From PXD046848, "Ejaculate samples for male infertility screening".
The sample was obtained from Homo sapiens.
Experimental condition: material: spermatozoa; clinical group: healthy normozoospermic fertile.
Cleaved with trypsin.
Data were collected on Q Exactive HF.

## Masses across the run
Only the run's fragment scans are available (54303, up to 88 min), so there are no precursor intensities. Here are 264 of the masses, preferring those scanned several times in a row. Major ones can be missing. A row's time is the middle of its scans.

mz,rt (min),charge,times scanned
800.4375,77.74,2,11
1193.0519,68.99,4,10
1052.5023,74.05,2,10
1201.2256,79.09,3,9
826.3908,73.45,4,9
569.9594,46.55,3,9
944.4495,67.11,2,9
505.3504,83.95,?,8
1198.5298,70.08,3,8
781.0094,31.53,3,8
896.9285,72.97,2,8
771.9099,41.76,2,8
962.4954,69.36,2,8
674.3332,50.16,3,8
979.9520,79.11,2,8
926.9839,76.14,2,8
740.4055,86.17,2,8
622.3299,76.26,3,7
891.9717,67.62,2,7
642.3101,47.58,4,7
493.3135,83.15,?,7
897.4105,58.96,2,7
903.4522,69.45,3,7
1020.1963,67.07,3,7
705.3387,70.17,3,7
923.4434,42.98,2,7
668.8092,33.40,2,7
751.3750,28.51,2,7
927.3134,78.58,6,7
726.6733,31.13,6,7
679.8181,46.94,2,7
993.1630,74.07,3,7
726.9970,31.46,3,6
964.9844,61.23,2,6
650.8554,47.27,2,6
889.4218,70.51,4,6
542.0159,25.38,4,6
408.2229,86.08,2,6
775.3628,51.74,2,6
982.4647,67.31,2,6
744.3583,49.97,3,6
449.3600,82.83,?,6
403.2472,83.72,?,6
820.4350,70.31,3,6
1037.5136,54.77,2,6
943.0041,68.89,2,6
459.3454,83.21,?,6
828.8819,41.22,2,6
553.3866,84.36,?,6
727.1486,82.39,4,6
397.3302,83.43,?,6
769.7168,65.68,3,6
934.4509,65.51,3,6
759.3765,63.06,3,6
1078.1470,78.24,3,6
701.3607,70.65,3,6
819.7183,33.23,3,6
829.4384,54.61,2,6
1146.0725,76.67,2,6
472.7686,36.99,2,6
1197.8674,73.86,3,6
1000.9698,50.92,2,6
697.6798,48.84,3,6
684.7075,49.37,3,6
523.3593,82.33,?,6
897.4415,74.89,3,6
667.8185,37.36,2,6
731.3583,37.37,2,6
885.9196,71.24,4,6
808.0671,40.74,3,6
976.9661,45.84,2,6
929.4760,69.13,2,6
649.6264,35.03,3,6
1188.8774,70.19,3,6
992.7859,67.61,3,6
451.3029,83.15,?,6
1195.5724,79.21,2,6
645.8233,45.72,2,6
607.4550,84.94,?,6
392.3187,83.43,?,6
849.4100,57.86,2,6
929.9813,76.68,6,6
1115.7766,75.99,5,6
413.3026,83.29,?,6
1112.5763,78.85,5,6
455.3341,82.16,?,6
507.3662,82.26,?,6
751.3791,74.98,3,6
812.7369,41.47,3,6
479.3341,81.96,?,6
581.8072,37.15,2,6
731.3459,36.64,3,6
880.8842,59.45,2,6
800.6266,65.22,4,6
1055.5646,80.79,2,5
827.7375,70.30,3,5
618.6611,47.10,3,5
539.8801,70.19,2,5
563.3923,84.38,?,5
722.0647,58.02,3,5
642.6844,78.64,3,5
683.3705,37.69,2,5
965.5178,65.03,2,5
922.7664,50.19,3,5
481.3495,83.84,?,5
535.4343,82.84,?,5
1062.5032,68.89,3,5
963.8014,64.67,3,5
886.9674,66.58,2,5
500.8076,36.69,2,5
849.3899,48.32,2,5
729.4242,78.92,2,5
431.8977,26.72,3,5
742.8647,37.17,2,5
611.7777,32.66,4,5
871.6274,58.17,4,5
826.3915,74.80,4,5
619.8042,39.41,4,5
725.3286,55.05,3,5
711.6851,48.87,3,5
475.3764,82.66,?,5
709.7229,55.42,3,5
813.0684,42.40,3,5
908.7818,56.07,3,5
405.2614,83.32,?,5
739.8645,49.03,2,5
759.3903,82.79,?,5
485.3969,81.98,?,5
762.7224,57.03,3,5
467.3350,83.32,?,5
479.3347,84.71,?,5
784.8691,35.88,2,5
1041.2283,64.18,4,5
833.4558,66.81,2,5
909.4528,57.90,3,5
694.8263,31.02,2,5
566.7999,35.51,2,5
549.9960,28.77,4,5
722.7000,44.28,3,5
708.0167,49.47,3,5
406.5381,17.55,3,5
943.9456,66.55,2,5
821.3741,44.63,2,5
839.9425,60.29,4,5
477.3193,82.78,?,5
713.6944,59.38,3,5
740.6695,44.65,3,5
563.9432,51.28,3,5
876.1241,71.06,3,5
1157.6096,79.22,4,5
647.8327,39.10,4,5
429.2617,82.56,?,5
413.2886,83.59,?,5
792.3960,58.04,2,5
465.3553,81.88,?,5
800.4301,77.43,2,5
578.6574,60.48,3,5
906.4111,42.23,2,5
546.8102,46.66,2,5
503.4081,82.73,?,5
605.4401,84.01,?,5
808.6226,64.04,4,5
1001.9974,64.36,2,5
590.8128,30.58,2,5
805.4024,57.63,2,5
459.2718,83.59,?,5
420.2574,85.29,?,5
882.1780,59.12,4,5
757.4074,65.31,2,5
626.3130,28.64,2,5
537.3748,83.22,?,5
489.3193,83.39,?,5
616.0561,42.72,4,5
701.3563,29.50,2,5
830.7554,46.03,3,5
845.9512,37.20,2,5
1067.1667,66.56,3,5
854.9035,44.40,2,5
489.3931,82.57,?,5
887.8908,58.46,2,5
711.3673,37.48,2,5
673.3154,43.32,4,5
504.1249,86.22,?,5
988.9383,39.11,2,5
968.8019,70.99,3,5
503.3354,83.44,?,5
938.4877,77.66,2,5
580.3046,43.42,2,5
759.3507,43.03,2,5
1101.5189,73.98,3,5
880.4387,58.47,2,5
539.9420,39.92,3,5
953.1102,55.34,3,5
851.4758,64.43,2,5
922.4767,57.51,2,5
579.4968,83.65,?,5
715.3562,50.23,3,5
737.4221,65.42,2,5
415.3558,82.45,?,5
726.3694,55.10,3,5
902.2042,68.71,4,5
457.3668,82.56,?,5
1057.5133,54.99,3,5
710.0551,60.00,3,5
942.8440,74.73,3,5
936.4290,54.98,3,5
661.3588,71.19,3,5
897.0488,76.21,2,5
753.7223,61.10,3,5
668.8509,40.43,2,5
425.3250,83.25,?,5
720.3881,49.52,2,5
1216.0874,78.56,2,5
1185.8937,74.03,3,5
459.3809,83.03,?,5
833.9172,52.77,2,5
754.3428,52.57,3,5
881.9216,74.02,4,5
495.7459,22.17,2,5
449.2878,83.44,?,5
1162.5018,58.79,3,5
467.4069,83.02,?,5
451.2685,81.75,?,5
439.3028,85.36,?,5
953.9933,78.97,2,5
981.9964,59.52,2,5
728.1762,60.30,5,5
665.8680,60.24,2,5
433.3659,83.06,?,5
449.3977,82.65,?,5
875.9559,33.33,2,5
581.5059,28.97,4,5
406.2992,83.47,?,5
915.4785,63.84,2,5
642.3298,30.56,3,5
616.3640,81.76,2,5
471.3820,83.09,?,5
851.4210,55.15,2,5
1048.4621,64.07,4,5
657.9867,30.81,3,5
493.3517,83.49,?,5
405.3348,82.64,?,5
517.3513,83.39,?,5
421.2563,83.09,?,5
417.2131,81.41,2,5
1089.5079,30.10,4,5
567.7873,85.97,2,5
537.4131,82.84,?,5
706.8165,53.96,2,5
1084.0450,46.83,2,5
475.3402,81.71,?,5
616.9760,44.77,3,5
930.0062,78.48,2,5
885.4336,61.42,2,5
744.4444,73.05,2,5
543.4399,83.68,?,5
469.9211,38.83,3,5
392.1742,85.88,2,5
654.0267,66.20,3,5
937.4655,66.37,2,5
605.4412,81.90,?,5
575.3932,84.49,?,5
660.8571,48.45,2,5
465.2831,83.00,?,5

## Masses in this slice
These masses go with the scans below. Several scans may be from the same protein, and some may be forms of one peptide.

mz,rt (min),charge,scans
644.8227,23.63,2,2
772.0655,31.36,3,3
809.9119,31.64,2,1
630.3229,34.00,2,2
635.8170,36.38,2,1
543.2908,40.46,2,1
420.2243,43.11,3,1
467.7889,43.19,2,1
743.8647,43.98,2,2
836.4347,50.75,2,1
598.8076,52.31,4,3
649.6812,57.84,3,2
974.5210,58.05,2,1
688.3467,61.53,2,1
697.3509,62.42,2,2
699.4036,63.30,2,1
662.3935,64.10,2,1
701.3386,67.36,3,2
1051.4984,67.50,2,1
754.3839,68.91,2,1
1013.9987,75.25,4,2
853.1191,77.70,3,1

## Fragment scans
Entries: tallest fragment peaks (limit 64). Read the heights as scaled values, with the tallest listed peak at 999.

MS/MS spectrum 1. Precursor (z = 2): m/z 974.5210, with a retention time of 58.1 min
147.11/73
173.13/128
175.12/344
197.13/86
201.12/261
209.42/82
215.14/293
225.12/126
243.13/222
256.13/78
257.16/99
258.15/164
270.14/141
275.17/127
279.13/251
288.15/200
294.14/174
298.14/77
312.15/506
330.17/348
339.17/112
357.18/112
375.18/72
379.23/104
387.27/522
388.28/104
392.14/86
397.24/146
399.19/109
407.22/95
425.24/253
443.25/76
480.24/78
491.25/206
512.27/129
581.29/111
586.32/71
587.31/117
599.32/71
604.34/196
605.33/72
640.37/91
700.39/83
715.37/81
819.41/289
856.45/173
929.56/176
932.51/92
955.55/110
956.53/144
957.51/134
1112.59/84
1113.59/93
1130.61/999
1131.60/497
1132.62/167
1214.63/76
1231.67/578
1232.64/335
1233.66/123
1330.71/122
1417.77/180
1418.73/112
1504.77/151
Best candidate: ELSLSSVTPTLSQLTDQK with an M+1 precursor
Conf.: 0.99
Peak annotations: 147.11 (y1); 173.13 (int(LS-CO)); 201.12 (int(LS)); 215.14 (a2); 225.12 (b2-H2O); 243.13 (b2); 257.16 (y2-H2O); 258.15 (y2-NH3); 270.14 (int(SLS-H2O)); 275.17 (y2); 288.15 (int(SLS)); 312.15 (b3-H2O); 330.17 (b3); 425.24 (b4-H2O); 443.25 (b4); 491.25 (y4); 512.27 (b5-H2O); 586.32 (y5-H2O); 587.31 (y5-NH3); 604.34 (y5); 640.37 (int(PTLSQL)); 715.37 (y6-NH3); 819.41 (y7); 932.51 (y8); 1112.59 (y10-H2O); 1113.59 (y10-NH3); 1130.61 (y10); 1214.63 (y11-NH3); 1231.67 (y11); 1330.71 (y12); 1417.77 (y13); 1504.77 (y14)

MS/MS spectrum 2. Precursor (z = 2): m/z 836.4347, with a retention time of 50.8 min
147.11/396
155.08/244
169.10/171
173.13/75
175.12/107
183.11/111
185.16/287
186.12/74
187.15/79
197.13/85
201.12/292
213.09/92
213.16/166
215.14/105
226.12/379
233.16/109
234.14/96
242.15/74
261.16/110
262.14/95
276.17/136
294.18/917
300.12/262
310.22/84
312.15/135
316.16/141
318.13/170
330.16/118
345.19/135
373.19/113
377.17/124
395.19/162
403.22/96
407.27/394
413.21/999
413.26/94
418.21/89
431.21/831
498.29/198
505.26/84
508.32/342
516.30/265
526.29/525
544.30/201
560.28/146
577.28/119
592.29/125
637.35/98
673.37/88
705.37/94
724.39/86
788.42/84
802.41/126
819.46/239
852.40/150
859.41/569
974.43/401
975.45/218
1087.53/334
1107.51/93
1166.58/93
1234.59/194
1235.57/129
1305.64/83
Best candidate: LVGPAFLDGPQSLDDK
Conf.: 0.99
Peak annotations: 147.11 (y1); 185.16 (a2); 213.16 (b2); 226.12 (int(GPA)); 262.14 (y2); 316.16 (int(PAF)); 373.19 (int(GPAF)); 377.17 (y3); 577.28 (y5); 859.41 (y8); 974.43 (y9); 1087.53 (y10); 1234.59 (y11); 1305.64 (y12)

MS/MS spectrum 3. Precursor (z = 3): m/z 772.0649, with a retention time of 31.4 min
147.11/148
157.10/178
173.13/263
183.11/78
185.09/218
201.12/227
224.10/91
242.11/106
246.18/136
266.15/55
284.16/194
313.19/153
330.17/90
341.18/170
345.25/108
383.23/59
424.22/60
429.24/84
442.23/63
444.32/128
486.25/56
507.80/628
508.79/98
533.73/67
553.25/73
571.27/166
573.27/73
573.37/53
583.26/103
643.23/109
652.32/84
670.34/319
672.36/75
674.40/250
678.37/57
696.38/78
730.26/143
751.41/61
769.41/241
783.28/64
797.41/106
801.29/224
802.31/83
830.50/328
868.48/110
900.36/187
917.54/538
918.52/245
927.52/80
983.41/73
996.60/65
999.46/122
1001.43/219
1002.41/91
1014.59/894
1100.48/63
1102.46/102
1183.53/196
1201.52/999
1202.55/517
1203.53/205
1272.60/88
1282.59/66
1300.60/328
Best candidate: VTTVASHTSDSDVPSGVTEVVVK
Conf.: 0.99
Peak annotations: 147.11 (y1); 157.10 (int(GV)); 173.13 (y3++); 183.11 (b2-H2O); 201.12 (b2); 242.11 (int(PSG)); 246.18 (y2); 284.16 (b3-H2O); 330.17 (int(VTE)); 341.18 (int(VPSG)); 345.25 (y3); 383.23 (b4-H2O); 442.23 (int(PSGVT)); 444.32 (y4); 507.80 (y10++); 571.27 (int(PSGVTE)); 573.37 (y5); 674.40 (y6); 678.37 (b7-H2O); 696.38 (b7); 797.41 (b8); 830.50 (y8); 917.54 (y9); 999.46 (b10); 1014.59 (y10); 1183.53 (b12-H2O); 1201.52 (b12); 1272.60 (a13); 1282.59 (b13-H2O); 1300.60 (b13)

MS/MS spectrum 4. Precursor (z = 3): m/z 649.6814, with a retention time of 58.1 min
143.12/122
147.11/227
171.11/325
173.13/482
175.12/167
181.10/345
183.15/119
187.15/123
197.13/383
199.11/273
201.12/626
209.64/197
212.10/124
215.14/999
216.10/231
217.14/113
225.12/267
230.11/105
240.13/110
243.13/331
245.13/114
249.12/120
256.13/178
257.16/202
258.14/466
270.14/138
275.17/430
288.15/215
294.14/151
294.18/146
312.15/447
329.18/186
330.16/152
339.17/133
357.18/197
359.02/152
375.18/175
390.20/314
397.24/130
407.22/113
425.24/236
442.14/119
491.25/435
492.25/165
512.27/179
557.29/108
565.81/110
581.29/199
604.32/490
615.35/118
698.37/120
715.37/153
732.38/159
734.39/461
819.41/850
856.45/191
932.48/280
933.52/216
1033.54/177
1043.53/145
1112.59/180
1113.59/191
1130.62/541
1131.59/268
Best candidate: ELSLSSVTPTLSQLTDQK
Conf.: 0.99
Peak annotations: 147.11 (y1); 171.11 (int(TP-CO)); 173.13 (int(LS-CO)); 181.10 (int(TP-H2O)); 199.11 (int(TP)); 201.12 (int(LS)); 215.14 (a2); 216.10 (int(SQ)); 225.12 (b2-H2O); 243.13 (b2); 257.16 (y2-H2O); 258.14 (y2-NH3); 270.14 (int(SLS-H2O)); 275.17 (y2); 288.15 (int(SLS)); 312.15 (b3-H2O); 329.18 (int(LSQ)); 330.16 (b3); 375.18 (int(SLSS)); 390.20 (y3); 425.24 (b4-H2O); 491.25 (y4); 512.27 (b5-H2O); 557.29 (y10-NH3++); 565.81 (y10++); 604.32 (y5); 698.37 (b7-H2O); 715.37 (y6-NH3); 732.38 (y6); 819.41 (y7); 1033.54 (y9); 1112.59 (y10-H2O); 1113.59 (y10-NH3); 1130.62 (y10)

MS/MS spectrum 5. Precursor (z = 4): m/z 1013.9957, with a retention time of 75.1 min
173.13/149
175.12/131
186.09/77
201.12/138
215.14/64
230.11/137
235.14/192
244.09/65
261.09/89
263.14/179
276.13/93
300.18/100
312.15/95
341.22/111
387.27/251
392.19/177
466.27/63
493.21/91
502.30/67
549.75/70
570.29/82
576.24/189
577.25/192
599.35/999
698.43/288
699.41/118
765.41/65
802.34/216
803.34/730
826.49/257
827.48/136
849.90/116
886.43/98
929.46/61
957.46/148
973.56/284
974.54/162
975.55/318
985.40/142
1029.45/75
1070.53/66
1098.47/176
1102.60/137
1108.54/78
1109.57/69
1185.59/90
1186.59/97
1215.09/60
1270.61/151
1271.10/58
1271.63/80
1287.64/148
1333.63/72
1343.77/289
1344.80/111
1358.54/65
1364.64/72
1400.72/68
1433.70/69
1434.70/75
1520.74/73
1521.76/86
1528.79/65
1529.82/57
Best candidate: SLTQSAAQSTYADGIQDYWADHLQLGQEFQVPDVLR with an M+2 precursor
Conf.: 0.85
Peak annotations: 173.13 (a2); 175.12 (y1); 201.12 (b2); 230.11 (int(SAA)); 244.09 (int(ADG)); 300.18 (y5++); 312.15 (int(VPD)); 387.27 (y3); 502.30 (y4); 570.29 (b6-H2O); 599.35 (y5); 698.43 (y6); 826.49 (y7); 957.46 (b10-H2O); 973.56 (y8); 1102.60 (y9); 1215.09 (y20++); 1270.61 (y21-NH3++); 1528.79 (y13)

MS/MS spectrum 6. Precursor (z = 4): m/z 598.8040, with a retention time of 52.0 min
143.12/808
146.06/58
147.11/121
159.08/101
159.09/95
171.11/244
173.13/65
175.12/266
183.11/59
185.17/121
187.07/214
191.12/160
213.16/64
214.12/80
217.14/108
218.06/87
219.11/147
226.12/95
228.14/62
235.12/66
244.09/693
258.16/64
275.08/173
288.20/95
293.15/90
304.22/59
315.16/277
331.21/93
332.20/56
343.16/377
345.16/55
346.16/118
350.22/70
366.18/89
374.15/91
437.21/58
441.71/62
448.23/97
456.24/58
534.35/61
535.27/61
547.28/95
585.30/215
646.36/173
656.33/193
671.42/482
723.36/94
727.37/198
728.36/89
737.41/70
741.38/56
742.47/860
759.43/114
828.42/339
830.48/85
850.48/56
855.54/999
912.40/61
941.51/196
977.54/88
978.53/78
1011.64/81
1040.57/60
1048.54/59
Best candidate: ITC[Carbamidomethyl]GGIYIGGC[Carbamidomethyl]WILTAAHC[Carbamidomethyl]LR
Conf.: 0.90
Peak annotations: 159.09 (imm. W); 175.12 (y1); 288.20 (y2); 293.15 (y4++); 448.23 (y3); 585.30 (y4); 656.33 (y5); 727.37 (y6); 828.42 (y7); 941.51 (y8)

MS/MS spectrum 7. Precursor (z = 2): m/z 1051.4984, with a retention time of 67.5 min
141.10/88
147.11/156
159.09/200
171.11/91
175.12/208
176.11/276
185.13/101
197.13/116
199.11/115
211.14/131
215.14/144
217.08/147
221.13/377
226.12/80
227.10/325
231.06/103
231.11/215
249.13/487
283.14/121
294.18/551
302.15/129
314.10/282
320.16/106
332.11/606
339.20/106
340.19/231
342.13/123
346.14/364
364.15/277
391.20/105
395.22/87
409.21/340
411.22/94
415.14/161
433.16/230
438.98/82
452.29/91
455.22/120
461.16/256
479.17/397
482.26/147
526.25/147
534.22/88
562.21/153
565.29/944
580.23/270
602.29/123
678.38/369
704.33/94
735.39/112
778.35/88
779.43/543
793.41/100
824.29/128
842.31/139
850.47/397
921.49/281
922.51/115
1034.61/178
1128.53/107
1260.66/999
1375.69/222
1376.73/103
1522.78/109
Best candidate: FTDDTFDPELAATIGVDFK
Conf.: 0.99
Peak annotations: 147.11 (y1); 171.11 (int(IG)); 185.13 (int(LA)); 197.13 (int(TI-H2O)); 199.11 (int(PE-CO)); 215.14 (int(TI)); 221.13 (a2); 227.10 (int(PE)); 231.06 (int(DD)); 231.11 (b2-H2O); 249.13 (b2); 294.18 (y2); 340.19 (int(PEL)); 342.13 (int(DPE)); 346.14 (b3-H2O); 364.15 (b3); 391.20 (y3-H2O); 409.21 (y3); 411.22 (int(PELA)); 461.16 (b4-H2O); 479.17 (b4); 482.26 (int(PELAA)); 562.21 (b5-H2O); 565.29 (y5); 580.23 (b5); 678.38 (y6); 779.43 (y7); 824.29 (b7-H2O); 842.31 (b7); 850.47 (y8); 1260.66 (y12); 1375.69 (y13); 1522.78 (y14)

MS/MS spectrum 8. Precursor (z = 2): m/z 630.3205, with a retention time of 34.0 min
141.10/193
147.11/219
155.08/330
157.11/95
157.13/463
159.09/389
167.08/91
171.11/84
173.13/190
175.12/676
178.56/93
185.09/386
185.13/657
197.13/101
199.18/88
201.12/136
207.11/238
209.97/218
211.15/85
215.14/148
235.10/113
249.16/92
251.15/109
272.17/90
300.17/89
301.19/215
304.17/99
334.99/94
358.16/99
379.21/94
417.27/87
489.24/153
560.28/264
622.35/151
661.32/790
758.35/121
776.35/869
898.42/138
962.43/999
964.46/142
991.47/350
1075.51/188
Best candidate: LAIWDTAGQER
Conf.: 0.99
Peak annotations: 157.11 (y1-H2O); 157.13 (a2); 159.09 (imm. W); 175.12 (y1); 185.13 (b2); 300.17 (int(IW)); 304.17 (y2); 489.24 (y4); 560.28 (y5); 661.32 (y6); 758.35 (y7-H2O); 776.35 (y7); 962.43 (y8); 1075.51 (y9)

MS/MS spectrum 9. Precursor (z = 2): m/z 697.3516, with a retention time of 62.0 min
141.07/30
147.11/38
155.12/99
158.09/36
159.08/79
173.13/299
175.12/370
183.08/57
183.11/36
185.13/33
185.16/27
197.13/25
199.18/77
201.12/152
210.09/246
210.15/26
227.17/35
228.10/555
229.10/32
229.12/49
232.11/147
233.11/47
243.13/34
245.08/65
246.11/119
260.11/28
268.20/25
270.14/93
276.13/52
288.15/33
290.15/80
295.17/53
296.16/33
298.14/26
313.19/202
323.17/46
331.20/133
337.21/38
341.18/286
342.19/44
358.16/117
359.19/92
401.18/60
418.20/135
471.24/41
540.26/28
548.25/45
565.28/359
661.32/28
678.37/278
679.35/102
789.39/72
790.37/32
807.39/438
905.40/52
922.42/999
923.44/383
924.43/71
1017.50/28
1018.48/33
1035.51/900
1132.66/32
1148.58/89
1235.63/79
Best candidate: ASSIIDELFQDR
Conf.: 0.99
Peak annotations: 141.07 (b2-H2O); 158.09 (y1-NH3); 159.08 (b2); 173.13 (int(SI-CO)); 175.12 (y1); 183.11 (int(SI-H2O)); 199.18 (int(II-CO)); 201.12 (int(SI)); 227.17 (int(II)); 228.10 (b3-H2O); 229.12 (int(ID)); 243.13 (int(EL)); 245.08 (int(DE)); 246.11 (b3); 270.14 (int(SSI-H2O)); 276.13 (int(FQ)); 288.15 (int(SSI)); 290.15 (y2); 331.20 (a4); 341.18 (b4-H2O); 358.16 (int(IDE)); 359.19 (b4); 401.18 (y3-NH3); 418.20 (y3); 471.24 (int(IIDE)); 548.25 (y4-NH3); 565.28 (y4); 661.32 (y5-NH3); 678.37 (y5); 789.39 (y6-H2O); 790.37 (y6-NH3); 807.39 (y6); 905.40 (y7-NH3); 922.42 (y7); 1017.50 (y8-H2O); 1018.48 (y8-NH3); 1035.51 (y8); 1148.58 (y9); 1235.63 (y10)

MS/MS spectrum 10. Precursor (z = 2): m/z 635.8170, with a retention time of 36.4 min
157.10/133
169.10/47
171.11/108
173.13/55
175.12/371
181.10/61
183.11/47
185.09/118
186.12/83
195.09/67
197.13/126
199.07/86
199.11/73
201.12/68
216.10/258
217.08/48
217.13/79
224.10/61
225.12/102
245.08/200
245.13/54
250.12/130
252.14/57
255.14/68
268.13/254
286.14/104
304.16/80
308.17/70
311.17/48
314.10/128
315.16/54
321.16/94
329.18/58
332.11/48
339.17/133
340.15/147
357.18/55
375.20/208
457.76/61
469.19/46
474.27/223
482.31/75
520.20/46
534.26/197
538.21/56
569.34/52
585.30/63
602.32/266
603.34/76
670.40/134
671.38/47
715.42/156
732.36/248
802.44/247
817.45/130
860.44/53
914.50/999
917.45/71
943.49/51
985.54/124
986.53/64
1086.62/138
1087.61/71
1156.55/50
Best candidate: ELDE[Dehydrated]SLQVAER
Conf.: 0.35
Other contenders: E[Dehydrated]LDESLQVAER (confidence 0.30); ELD[Dehydrated]ESLQVAER (confidence 0.20)
Peak annotations for the leading candidate: 175.12 (y1); 225.12 (b2-H2O); 304.16 (y2); 311.17 (int(SLQ-H2O)); 314.10 (int(DE[Dehydrated]S)); 329.18 (int(SLQ)); 340.15 (b3-H2O); 375.20 (y3); 469.19 (b4); 474.27 (y4); 538.21 (b5-H2O); 585.30 (y5-NH3); 602.32 (y5); 715.42 (y6); 802.44 (y7)

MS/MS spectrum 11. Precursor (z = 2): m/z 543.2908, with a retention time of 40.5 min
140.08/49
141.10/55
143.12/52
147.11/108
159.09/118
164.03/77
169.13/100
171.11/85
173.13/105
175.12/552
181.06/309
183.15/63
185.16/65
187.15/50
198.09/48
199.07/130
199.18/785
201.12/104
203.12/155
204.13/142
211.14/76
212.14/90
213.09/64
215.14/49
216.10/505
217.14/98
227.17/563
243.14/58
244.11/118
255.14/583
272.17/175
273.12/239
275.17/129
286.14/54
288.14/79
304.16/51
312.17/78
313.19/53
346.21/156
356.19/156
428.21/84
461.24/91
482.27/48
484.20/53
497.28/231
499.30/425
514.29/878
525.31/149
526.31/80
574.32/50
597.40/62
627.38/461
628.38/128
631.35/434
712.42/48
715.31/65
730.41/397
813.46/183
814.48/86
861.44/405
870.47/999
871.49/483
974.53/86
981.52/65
Best candidate: SQGWLPLER
Conf.: 0.99
Peak annotations: 159.09 (imm. W); 175.12 (y1); 198.09 (b2-H2O); 199.07 (b2-NH3); 216.10 (b2); 273.12 (b3); 304.16 (y2); 497.28 (y4-NH3); 514.29 (y4); 627.38 (y5); 813.46 (y6); 870.47 (y7); 981.52 (y8-NH3)

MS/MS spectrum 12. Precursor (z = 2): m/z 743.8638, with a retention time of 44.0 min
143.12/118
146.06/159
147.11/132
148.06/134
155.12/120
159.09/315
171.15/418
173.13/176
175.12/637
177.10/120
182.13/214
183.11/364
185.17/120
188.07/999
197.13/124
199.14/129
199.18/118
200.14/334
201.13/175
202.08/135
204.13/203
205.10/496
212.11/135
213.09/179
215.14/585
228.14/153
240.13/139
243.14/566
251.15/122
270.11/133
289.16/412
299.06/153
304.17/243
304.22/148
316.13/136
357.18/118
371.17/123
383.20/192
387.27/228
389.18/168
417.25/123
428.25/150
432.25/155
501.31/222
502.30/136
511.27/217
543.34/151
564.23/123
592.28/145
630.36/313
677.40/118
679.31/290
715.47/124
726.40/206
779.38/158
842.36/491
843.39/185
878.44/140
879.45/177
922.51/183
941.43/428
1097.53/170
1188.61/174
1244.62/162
Best candidate: IEFGVVYSC[Carbamidomethyl]VEGK
Conf.: 0.99
Peak annotations: 147.11 (y1); 204.13 (y2); 215.14 (a2); 243.14 (b2); 304.17 (int(FGV)); 432.25 (y4); 592.28 (y5); 679.31 (y6); 842.36 (y7); 941.43 (y8); 1097.53 (y10); 1244.62 (y11)

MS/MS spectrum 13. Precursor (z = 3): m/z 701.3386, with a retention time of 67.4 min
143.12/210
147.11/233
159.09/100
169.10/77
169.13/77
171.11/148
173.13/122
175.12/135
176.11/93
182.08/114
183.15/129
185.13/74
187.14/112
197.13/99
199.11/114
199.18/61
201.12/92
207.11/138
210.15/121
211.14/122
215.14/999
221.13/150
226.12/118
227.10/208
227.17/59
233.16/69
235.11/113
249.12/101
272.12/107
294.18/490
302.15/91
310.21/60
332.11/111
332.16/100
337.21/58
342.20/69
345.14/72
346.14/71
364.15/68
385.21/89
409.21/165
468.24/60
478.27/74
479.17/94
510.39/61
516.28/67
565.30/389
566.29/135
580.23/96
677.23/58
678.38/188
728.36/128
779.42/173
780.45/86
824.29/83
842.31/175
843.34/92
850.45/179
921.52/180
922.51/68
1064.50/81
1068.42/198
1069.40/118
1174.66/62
Same neutral mass as scan 7, in a different charge state and at about the same time. Recurring here: that scan's b7, y1, y2, y3, y5, y6, y7 and y8.
Best candidate: FTDDTFDPELAATIGVDFK
Conf.: 0.99
Peak annotations: 147.11 (y1); 221.13 (a2); 249.12 (b2); 272.12 (int(GVD)); 294.18 (y2); 332.11 (int(TDD)); 346.14 (b3-H2O); 364.15 (b3); 385.21 (int(ELAA)); 409.21 (y3); 479.17 (b4); 565.30 (y5); 580.23 (b5); 678.38 (y6); 779.42 (y7); 824.29 (b7-H2O); 842.31 (b7); 850.45 (y8); 921.52 (y9); 1068.42 (b9)

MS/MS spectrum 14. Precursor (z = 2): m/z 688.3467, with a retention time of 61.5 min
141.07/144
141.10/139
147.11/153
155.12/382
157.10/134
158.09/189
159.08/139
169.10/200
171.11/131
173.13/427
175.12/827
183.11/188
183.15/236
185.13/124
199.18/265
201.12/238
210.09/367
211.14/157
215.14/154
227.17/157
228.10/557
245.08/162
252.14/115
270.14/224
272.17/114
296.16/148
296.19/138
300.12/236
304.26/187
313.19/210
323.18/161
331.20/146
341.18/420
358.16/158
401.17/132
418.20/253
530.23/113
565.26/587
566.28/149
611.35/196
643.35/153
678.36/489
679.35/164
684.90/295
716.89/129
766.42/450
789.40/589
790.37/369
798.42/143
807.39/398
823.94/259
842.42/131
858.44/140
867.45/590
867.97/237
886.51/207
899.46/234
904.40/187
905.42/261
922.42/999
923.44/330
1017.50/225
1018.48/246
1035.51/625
Against scan 9, this peptide measures about 18.01 Da lighter. Recurring here: scan 9's b2, y1, y3, y5, y6, y7 and y8. Shifted by that mass: that scan's b3 to 228.10, b4 to 341.18.
Best candidate: ASS[Dehydrated]IIDELFQDR
Conf.: 0.70
Other contenders: AS[Dehydrated]SIIDELFQDR (confidence 0.20)
Peak annotations for the leading candidate: 141.07 (b2-H2O); 158.09 (y1-NH3); 159.08 (b2); 175.12 (y1); 199.18 (int(II-CO)); 210.09 (b3-H2O); 227.17 (int(II)); 228.10 (b3); 245.08 (int(DE)); 252.14 (int(SS[Dehydrated]I-H2O)); 270.14 (int(SS[Dehydrated]I)); 296.19 (int(S[Dehydrated]II)); 313.19 (a4); 323.18 (b4-H2O); 341.18 (b4); 401.17 (y3-NH3); 418.20 (y3); 565.26 (y4); 678.36 (y5); 679.35 (prec-H2O++); 789.40 (y6-H2O); 790.37 (y6-NH3); 807.39 (y6); 904.40 (y7-H2O); 922.42 (y7); 1017.50 (y8-H2O); 1018.48 (y8-NH3); 1035.51 (y8)

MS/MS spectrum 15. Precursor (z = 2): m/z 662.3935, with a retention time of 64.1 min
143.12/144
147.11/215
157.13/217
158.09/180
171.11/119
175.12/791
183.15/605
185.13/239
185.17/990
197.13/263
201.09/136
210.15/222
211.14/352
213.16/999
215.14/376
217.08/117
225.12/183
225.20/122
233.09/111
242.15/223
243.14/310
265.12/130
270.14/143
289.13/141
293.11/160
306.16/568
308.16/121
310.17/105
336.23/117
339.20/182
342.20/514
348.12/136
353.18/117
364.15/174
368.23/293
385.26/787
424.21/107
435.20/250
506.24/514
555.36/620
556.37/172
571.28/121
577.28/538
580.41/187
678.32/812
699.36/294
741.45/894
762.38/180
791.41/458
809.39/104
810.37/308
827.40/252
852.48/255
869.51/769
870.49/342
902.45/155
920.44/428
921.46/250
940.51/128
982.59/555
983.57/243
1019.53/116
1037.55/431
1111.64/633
Best candidate: VLEIQWGIPIR
Conf.: 0.99
Peak annotations: 158.09 (y1-NH3); 175.12 (y1); 185.17 (a2); 213.16 (b2); 342.20 (b3); 368.23 (y3-NH3); 385.26 (y3); 555.36 (y5); 741.45 (y6); 852.48 (y7-NH3); 869.51 (y7); 982.59 (y8); 1111.64 (y9)
Likely interfering peptide: IASEMAYEAVELTAAEMR [z=3] - 185.13 (b2); 306.16 (y2); 506.24 (y4); 577.28 (y5); 678.32 (y6); 791.41 (y7); 1019.53 (y9)

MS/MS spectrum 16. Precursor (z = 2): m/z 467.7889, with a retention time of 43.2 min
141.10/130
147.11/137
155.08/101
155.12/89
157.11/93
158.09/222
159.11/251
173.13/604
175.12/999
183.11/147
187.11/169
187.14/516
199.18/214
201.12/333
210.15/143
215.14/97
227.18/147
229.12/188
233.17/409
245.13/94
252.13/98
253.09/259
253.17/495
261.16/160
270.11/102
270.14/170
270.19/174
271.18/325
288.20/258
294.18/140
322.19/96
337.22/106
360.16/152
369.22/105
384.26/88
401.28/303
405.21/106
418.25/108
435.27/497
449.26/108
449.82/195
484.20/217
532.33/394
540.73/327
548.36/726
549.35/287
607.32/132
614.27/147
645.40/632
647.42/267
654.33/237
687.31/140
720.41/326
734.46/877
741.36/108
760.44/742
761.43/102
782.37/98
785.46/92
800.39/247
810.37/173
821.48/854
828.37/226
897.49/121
Best candidate: LSSVIFIR
Conf.: 0.99
Peak annotations: 157.11 (y1-H2O); 158.09 (y1-NH3); 173.13 (a2); 175.12 (y1); 183.11 (b2-H2O); 201.12 (b2); 270.14 (b3-H2O); 270.19 (y2-H2O); 271.18 (y2-NH3); 288.20 (y2); 369.22 (b4-H2O); 418.25 (y3-NH3); 435.27 (y3); 548.36 (y4); 647.42 (y5); 734.46 (y6); 821.48 (y7)

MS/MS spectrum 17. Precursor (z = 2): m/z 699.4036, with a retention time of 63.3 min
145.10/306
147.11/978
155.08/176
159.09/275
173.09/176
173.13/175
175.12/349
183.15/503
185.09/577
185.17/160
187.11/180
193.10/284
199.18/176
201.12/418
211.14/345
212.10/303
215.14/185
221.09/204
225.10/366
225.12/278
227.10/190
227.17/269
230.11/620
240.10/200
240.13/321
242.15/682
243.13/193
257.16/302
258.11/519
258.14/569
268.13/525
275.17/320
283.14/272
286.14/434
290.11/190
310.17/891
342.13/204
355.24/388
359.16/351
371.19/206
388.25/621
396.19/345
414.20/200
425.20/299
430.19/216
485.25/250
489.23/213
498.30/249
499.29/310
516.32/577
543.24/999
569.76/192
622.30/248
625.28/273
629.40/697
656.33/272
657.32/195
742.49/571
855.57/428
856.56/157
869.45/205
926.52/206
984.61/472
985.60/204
Best candidate: [Acetyl]-AATQELLLQLQK
Conf.: 0.99
Peak annotations: 147.11 (y1); 185.09 (b2); 257.16 (y2-H2O); 258.14 (a3); 268.13 (b3-H2O); 275.17 (y2); 286.14 (b3); 355.24 (int(LLQ)); 359.16 (int(TQE)); 371.19 (int(QEL)); 388.25 (y3); 396.19 (b4-H2O); 414.20 (b4); 430.19 (int(ATQE)); 498.30 (y4-H2O); 499.29 (y4-NH3); 516.32 (y4); 543.24 (b5); 629.40 (y5); 656.33 (b6); 742.49 (y6); 855.57 (y7); 984.61 (y8)

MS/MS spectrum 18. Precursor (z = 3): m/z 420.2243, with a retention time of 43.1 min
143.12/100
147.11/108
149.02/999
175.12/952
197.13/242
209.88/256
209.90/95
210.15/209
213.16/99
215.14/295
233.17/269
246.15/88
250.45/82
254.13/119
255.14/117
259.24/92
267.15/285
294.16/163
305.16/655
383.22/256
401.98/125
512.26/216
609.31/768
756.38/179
Best candidate: ELLFFPEHAR
Conf.: 0.99
Peak annotations: 175.12 (y1); 215.14 (a2); 246.15 (y2); 305.16 (y5++); 383.22 (y3); 512.26 (y4); 609.31 (y5); 756.38 (y6)

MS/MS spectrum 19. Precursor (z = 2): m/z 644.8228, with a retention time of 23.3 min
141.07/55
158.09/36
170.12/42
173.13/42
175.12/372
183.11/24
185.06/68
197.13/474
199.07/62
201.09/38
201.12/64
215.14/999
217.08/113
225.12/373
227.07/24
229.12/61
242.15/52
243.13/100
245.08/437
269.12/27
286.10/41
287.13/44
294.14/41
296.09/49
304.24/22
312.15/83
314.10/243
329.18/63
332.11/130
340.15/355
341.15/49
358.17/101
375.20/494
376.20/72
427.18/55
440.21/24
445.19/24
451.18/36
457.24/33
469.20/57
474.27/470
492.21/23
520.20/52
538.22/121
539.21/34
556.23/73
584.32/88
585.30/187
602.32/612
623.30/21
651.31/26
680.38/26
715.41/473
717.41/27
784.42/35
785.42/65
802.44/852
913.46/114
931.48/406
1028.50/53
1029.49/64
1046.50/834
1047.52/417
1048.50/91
Best candidate: ELDESLQVAER
Conf.: 0.99
Peak annotations: 158.09 (y1-NH3); 173.13 (int(SL-CO)); 175.12 (y1); 183.11 (int(SL-H2O)); 199.07 (int(ES-H2O)); 201.09 (int(AE)); 201.12 (int(SL)); 215.14 (a2); 217.08 (int(ES)); 225.12 (b2-H2O); 227.07 (int(DE-H2O)); 229.12 (int(LD)); 242.15 (int(LQ)); 243.13 (b2); 245.08 (int(DE)); 287.13 (y2-NH3); 329.18 (int(SLQ)); 340.15 (b3-H2O); 358.17 (b3); 375.20 (y3); 445.19 (int(LDES)); 457.24 (y4-NH3); 469.20 (b4-H2O); 474.27 (y4); 556.23 (b5-H2O); 584.32 (y5-H2O); 585.30 (y5-NH3); 602.32 (y5); 715.41 (y6); 784.42 (y7-H2O); 785.42 (y7-NH3); 802.44 (y7); 913.46 (y8-H2O); 931.48 (y8); 1028.50 (y9-H2O); 1029.49 (y9-NH3); 1046.50 (y9)

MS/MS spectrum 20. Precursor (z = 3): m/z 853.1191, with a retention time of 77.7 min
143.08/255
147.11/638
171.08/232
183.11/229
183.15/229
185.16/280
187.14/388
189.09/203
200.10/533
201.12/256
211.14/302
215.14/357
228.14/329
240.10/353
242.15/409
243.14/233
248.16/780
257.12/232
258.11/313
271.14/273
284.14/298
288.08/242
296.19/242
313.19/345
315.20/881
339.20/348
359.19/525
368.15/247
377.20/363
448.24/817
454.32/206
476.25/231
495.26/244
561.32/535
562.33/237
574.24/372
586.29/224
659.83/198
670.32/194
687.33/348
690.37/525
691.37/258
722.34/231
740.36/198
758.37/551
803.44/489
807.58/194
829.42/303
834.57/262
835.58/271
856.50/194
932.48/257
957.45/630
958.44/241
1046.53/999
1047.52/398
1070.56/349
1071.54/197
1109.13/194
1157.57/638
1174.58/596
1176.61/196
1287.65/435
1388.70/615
Best candidate: STEQQLAAQLVTLQNELELAETK
Conf.: 0.99
Peak annotations: 143.08 (int(AA)); 147.11 (y1); 171.08 (b2-H2O); 183.11 (int(VT-H2O)); 187.14 (int(TL-CO)); 189.09 (b2); 200.10 (int(AQ)); 201.12 (int(VT)); 215.14 (int(TL)); 240.10 (int(EQ-H2O)); 242.15 (int(QL)); 248.16 (y2); 257.12 (int(QQ)); 258.11 (int(EQ)); 271.14 (int(AAQ)); 313.19 (int(QLA)); 359.19 (y3-H2O); 377.20 (y3); 448.24 (y4); 561.32 (y5); 574.24 (b5); 687.33 (b6); 690.37 (y6); 740.36 (b7-H2O); 758.37 (b7); 803.44 (y7); 932.48 (y8); 957.45 (b9); 1046.53 (y9); 1070.56 (b10); 1157.57 (y10-NH3); 1174.58 (y10); 1176.61 (y21-NH3++); 1388.70 (y12)

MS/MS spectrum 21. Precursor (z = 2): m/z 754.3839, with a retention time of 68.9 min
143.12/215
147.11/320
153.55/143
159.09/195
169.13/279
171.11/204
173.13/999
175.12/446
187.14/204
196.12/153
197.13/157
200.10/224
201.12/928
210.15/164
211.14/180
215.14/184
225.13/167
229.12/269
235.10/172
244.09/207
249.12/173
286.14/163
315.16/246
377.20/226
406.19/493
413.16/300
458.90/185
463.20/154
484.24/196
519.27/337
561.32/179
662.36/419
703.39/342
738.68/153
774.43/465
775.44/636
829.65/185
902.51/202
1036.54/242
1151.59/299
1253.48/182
Best candidate: DLQDNFLTALAMR
Conf.: 0.99
Peak annotations: 175.12 (y1); 201.12 (a2); 229.12 (b2); 377.20 (y3); 561.32 (y5); 662.36 (y6); 775.44 (y7); 1036.54 (y9); 1151.59 (y10)

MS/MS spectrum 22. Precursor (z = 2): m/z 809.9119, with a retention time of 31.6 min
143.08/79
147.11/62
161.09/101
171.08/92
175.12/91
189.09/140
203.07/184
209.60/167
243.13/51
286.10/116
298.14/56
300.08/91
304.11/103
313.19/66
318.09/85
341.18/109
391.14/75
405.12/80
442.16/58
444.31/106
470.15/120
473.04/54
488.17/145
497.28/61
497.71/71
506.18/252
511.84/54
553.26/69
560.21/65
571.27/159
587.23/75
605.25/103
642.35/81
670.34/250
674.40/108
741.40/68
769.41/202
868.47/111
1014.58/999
Compared with scan 3, the neutral mass is about 695.36 Da lighter. The peaks in common include that scan's y1, y4, y6 and y10.
Best candidate: TSDSDVPSGVTEVVVK
Conf.: 0.99
Peak annotations: 147.11 (y1); 161.09 (a2); 171.08 (b2-H2O); 189.09 (b2); 203.07 (int(SD)); 286.10 (b3-H2O); 300.08 (int(DSD-H2O)); 304.11 (b3); 318.09 (int(DSD)); 341.18 (int(VPSG)); 391.14 (b4); 405.12 (int(SDSD)); 444.31 (y4); 488.17 (b5-H2O); 506.18 (b5); 571.27 (int(PSGVTE)); 587.23 (b6-H2O); 605.25 (b6); 674.40 (y6); 1014.58 (y10)

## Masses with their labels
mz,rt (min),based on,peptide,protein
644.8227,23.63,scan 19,ELDESLQVAER,CLU
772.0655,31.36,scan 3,VTTVASHTSDSDVPSGVTEVVVK,CLU
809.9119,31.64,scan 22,TSDSDVPSGVTEVVVK,CLU
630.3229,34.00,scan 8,LAIWDTAGQER,RAB18 (or a close relative)
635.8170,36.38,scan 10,ELDE[Dehydrated]SLQVAER (site uncertain),CLU
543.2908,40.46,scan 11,SQGWLPLER,SPATA31F1
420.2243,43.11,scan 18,ELLFFPEHAR,SPATA31F1 (or a close relative)
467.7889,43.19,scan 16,LSSVIFIR,CFAP299
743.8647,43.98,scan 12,IEFGVVYSC[Carbamidomethyl]VEGK,IMPA1
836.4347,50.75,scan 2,LVGPAFLDGPQSLDDK,SPATA31F1
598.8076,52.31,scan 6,ITC[Carbamidomethyl]GGIYIGGC[Carbamidomethyl]WILTAAHC[Carbamidomethyl]LR,CFI
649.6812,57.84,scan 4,ELSLSSVTPTLSQLTDQK,SPATA31F1
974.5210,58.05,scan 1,ELSLSSVTPTLSQLTDQK with an M+1 precursor,SPATA31F1
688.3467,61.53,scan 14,ASS[Dehydrated]IIDELFQDR (site uncertain),CLU
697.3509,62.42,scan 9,ASSIIDELFQDR,CLU
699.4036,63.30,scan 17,[Acetyl]-AATQELLLQLQK,TMEM191B (or a close relative)
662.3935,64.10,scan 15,VLEIQWGIPIR,SPATA31F1
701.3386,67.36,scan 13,FTDDTFDPELAATIGVDFK,RAB18
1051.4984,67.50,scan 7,FTDDTFDPELAATIGVDFK,RAB18
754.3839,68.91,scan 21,DLQDNFLTALAMR,CFAP299
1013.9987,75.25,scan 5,SLTQSAAQSTYADGIQDYWADHLQLGQEFQVPDVLR with an M+2 precursor,SPATA31F1
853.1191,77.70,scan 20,STEQQLAAQLVTLQNELELAETK,TMEM191B (or a close relative)

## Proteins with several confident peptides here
- Scans 1, 2, 4, 5, 11, 15 and 18: 6 peptides of Protein SPATA31F1 (SPATA31F1, Q6ZU69). These scans cover residues 84-92, 162-215, 580-589, 899-909 and 1283-1298 of its 1335 residues. 1 of the peptides could also come from a close relative.
- Scans 3, 9, 10, 14, 19 and 22: 4 peptides of Clusterin (CLU, P10909). These scans cover residues 183-194, 326-336 and 386-408 of its 449 residues.
- Scans 7, 8 and 13: 2 peptides of Ras-related protein Rab-18 (RAB18, Q9NP72). These scans cover residues 28-46 and 59-69 of its 206 residues. 1 of the peptides could also come from a close relative.
- Scans 16 and 21: 2 peptides of Cilia- and flagella-associated protein 299 (CFAP299, Q6V702). These scans cover residues 89-101 and 110-117 of its 233 residues.
- Scans 17 and 20: 2 peptides of Transmembrane protein 191B (TMEM191B, P0C7N4). These scans cover residues 49-60 and 169-191 of its 346 residues. Each could also come from a close relative.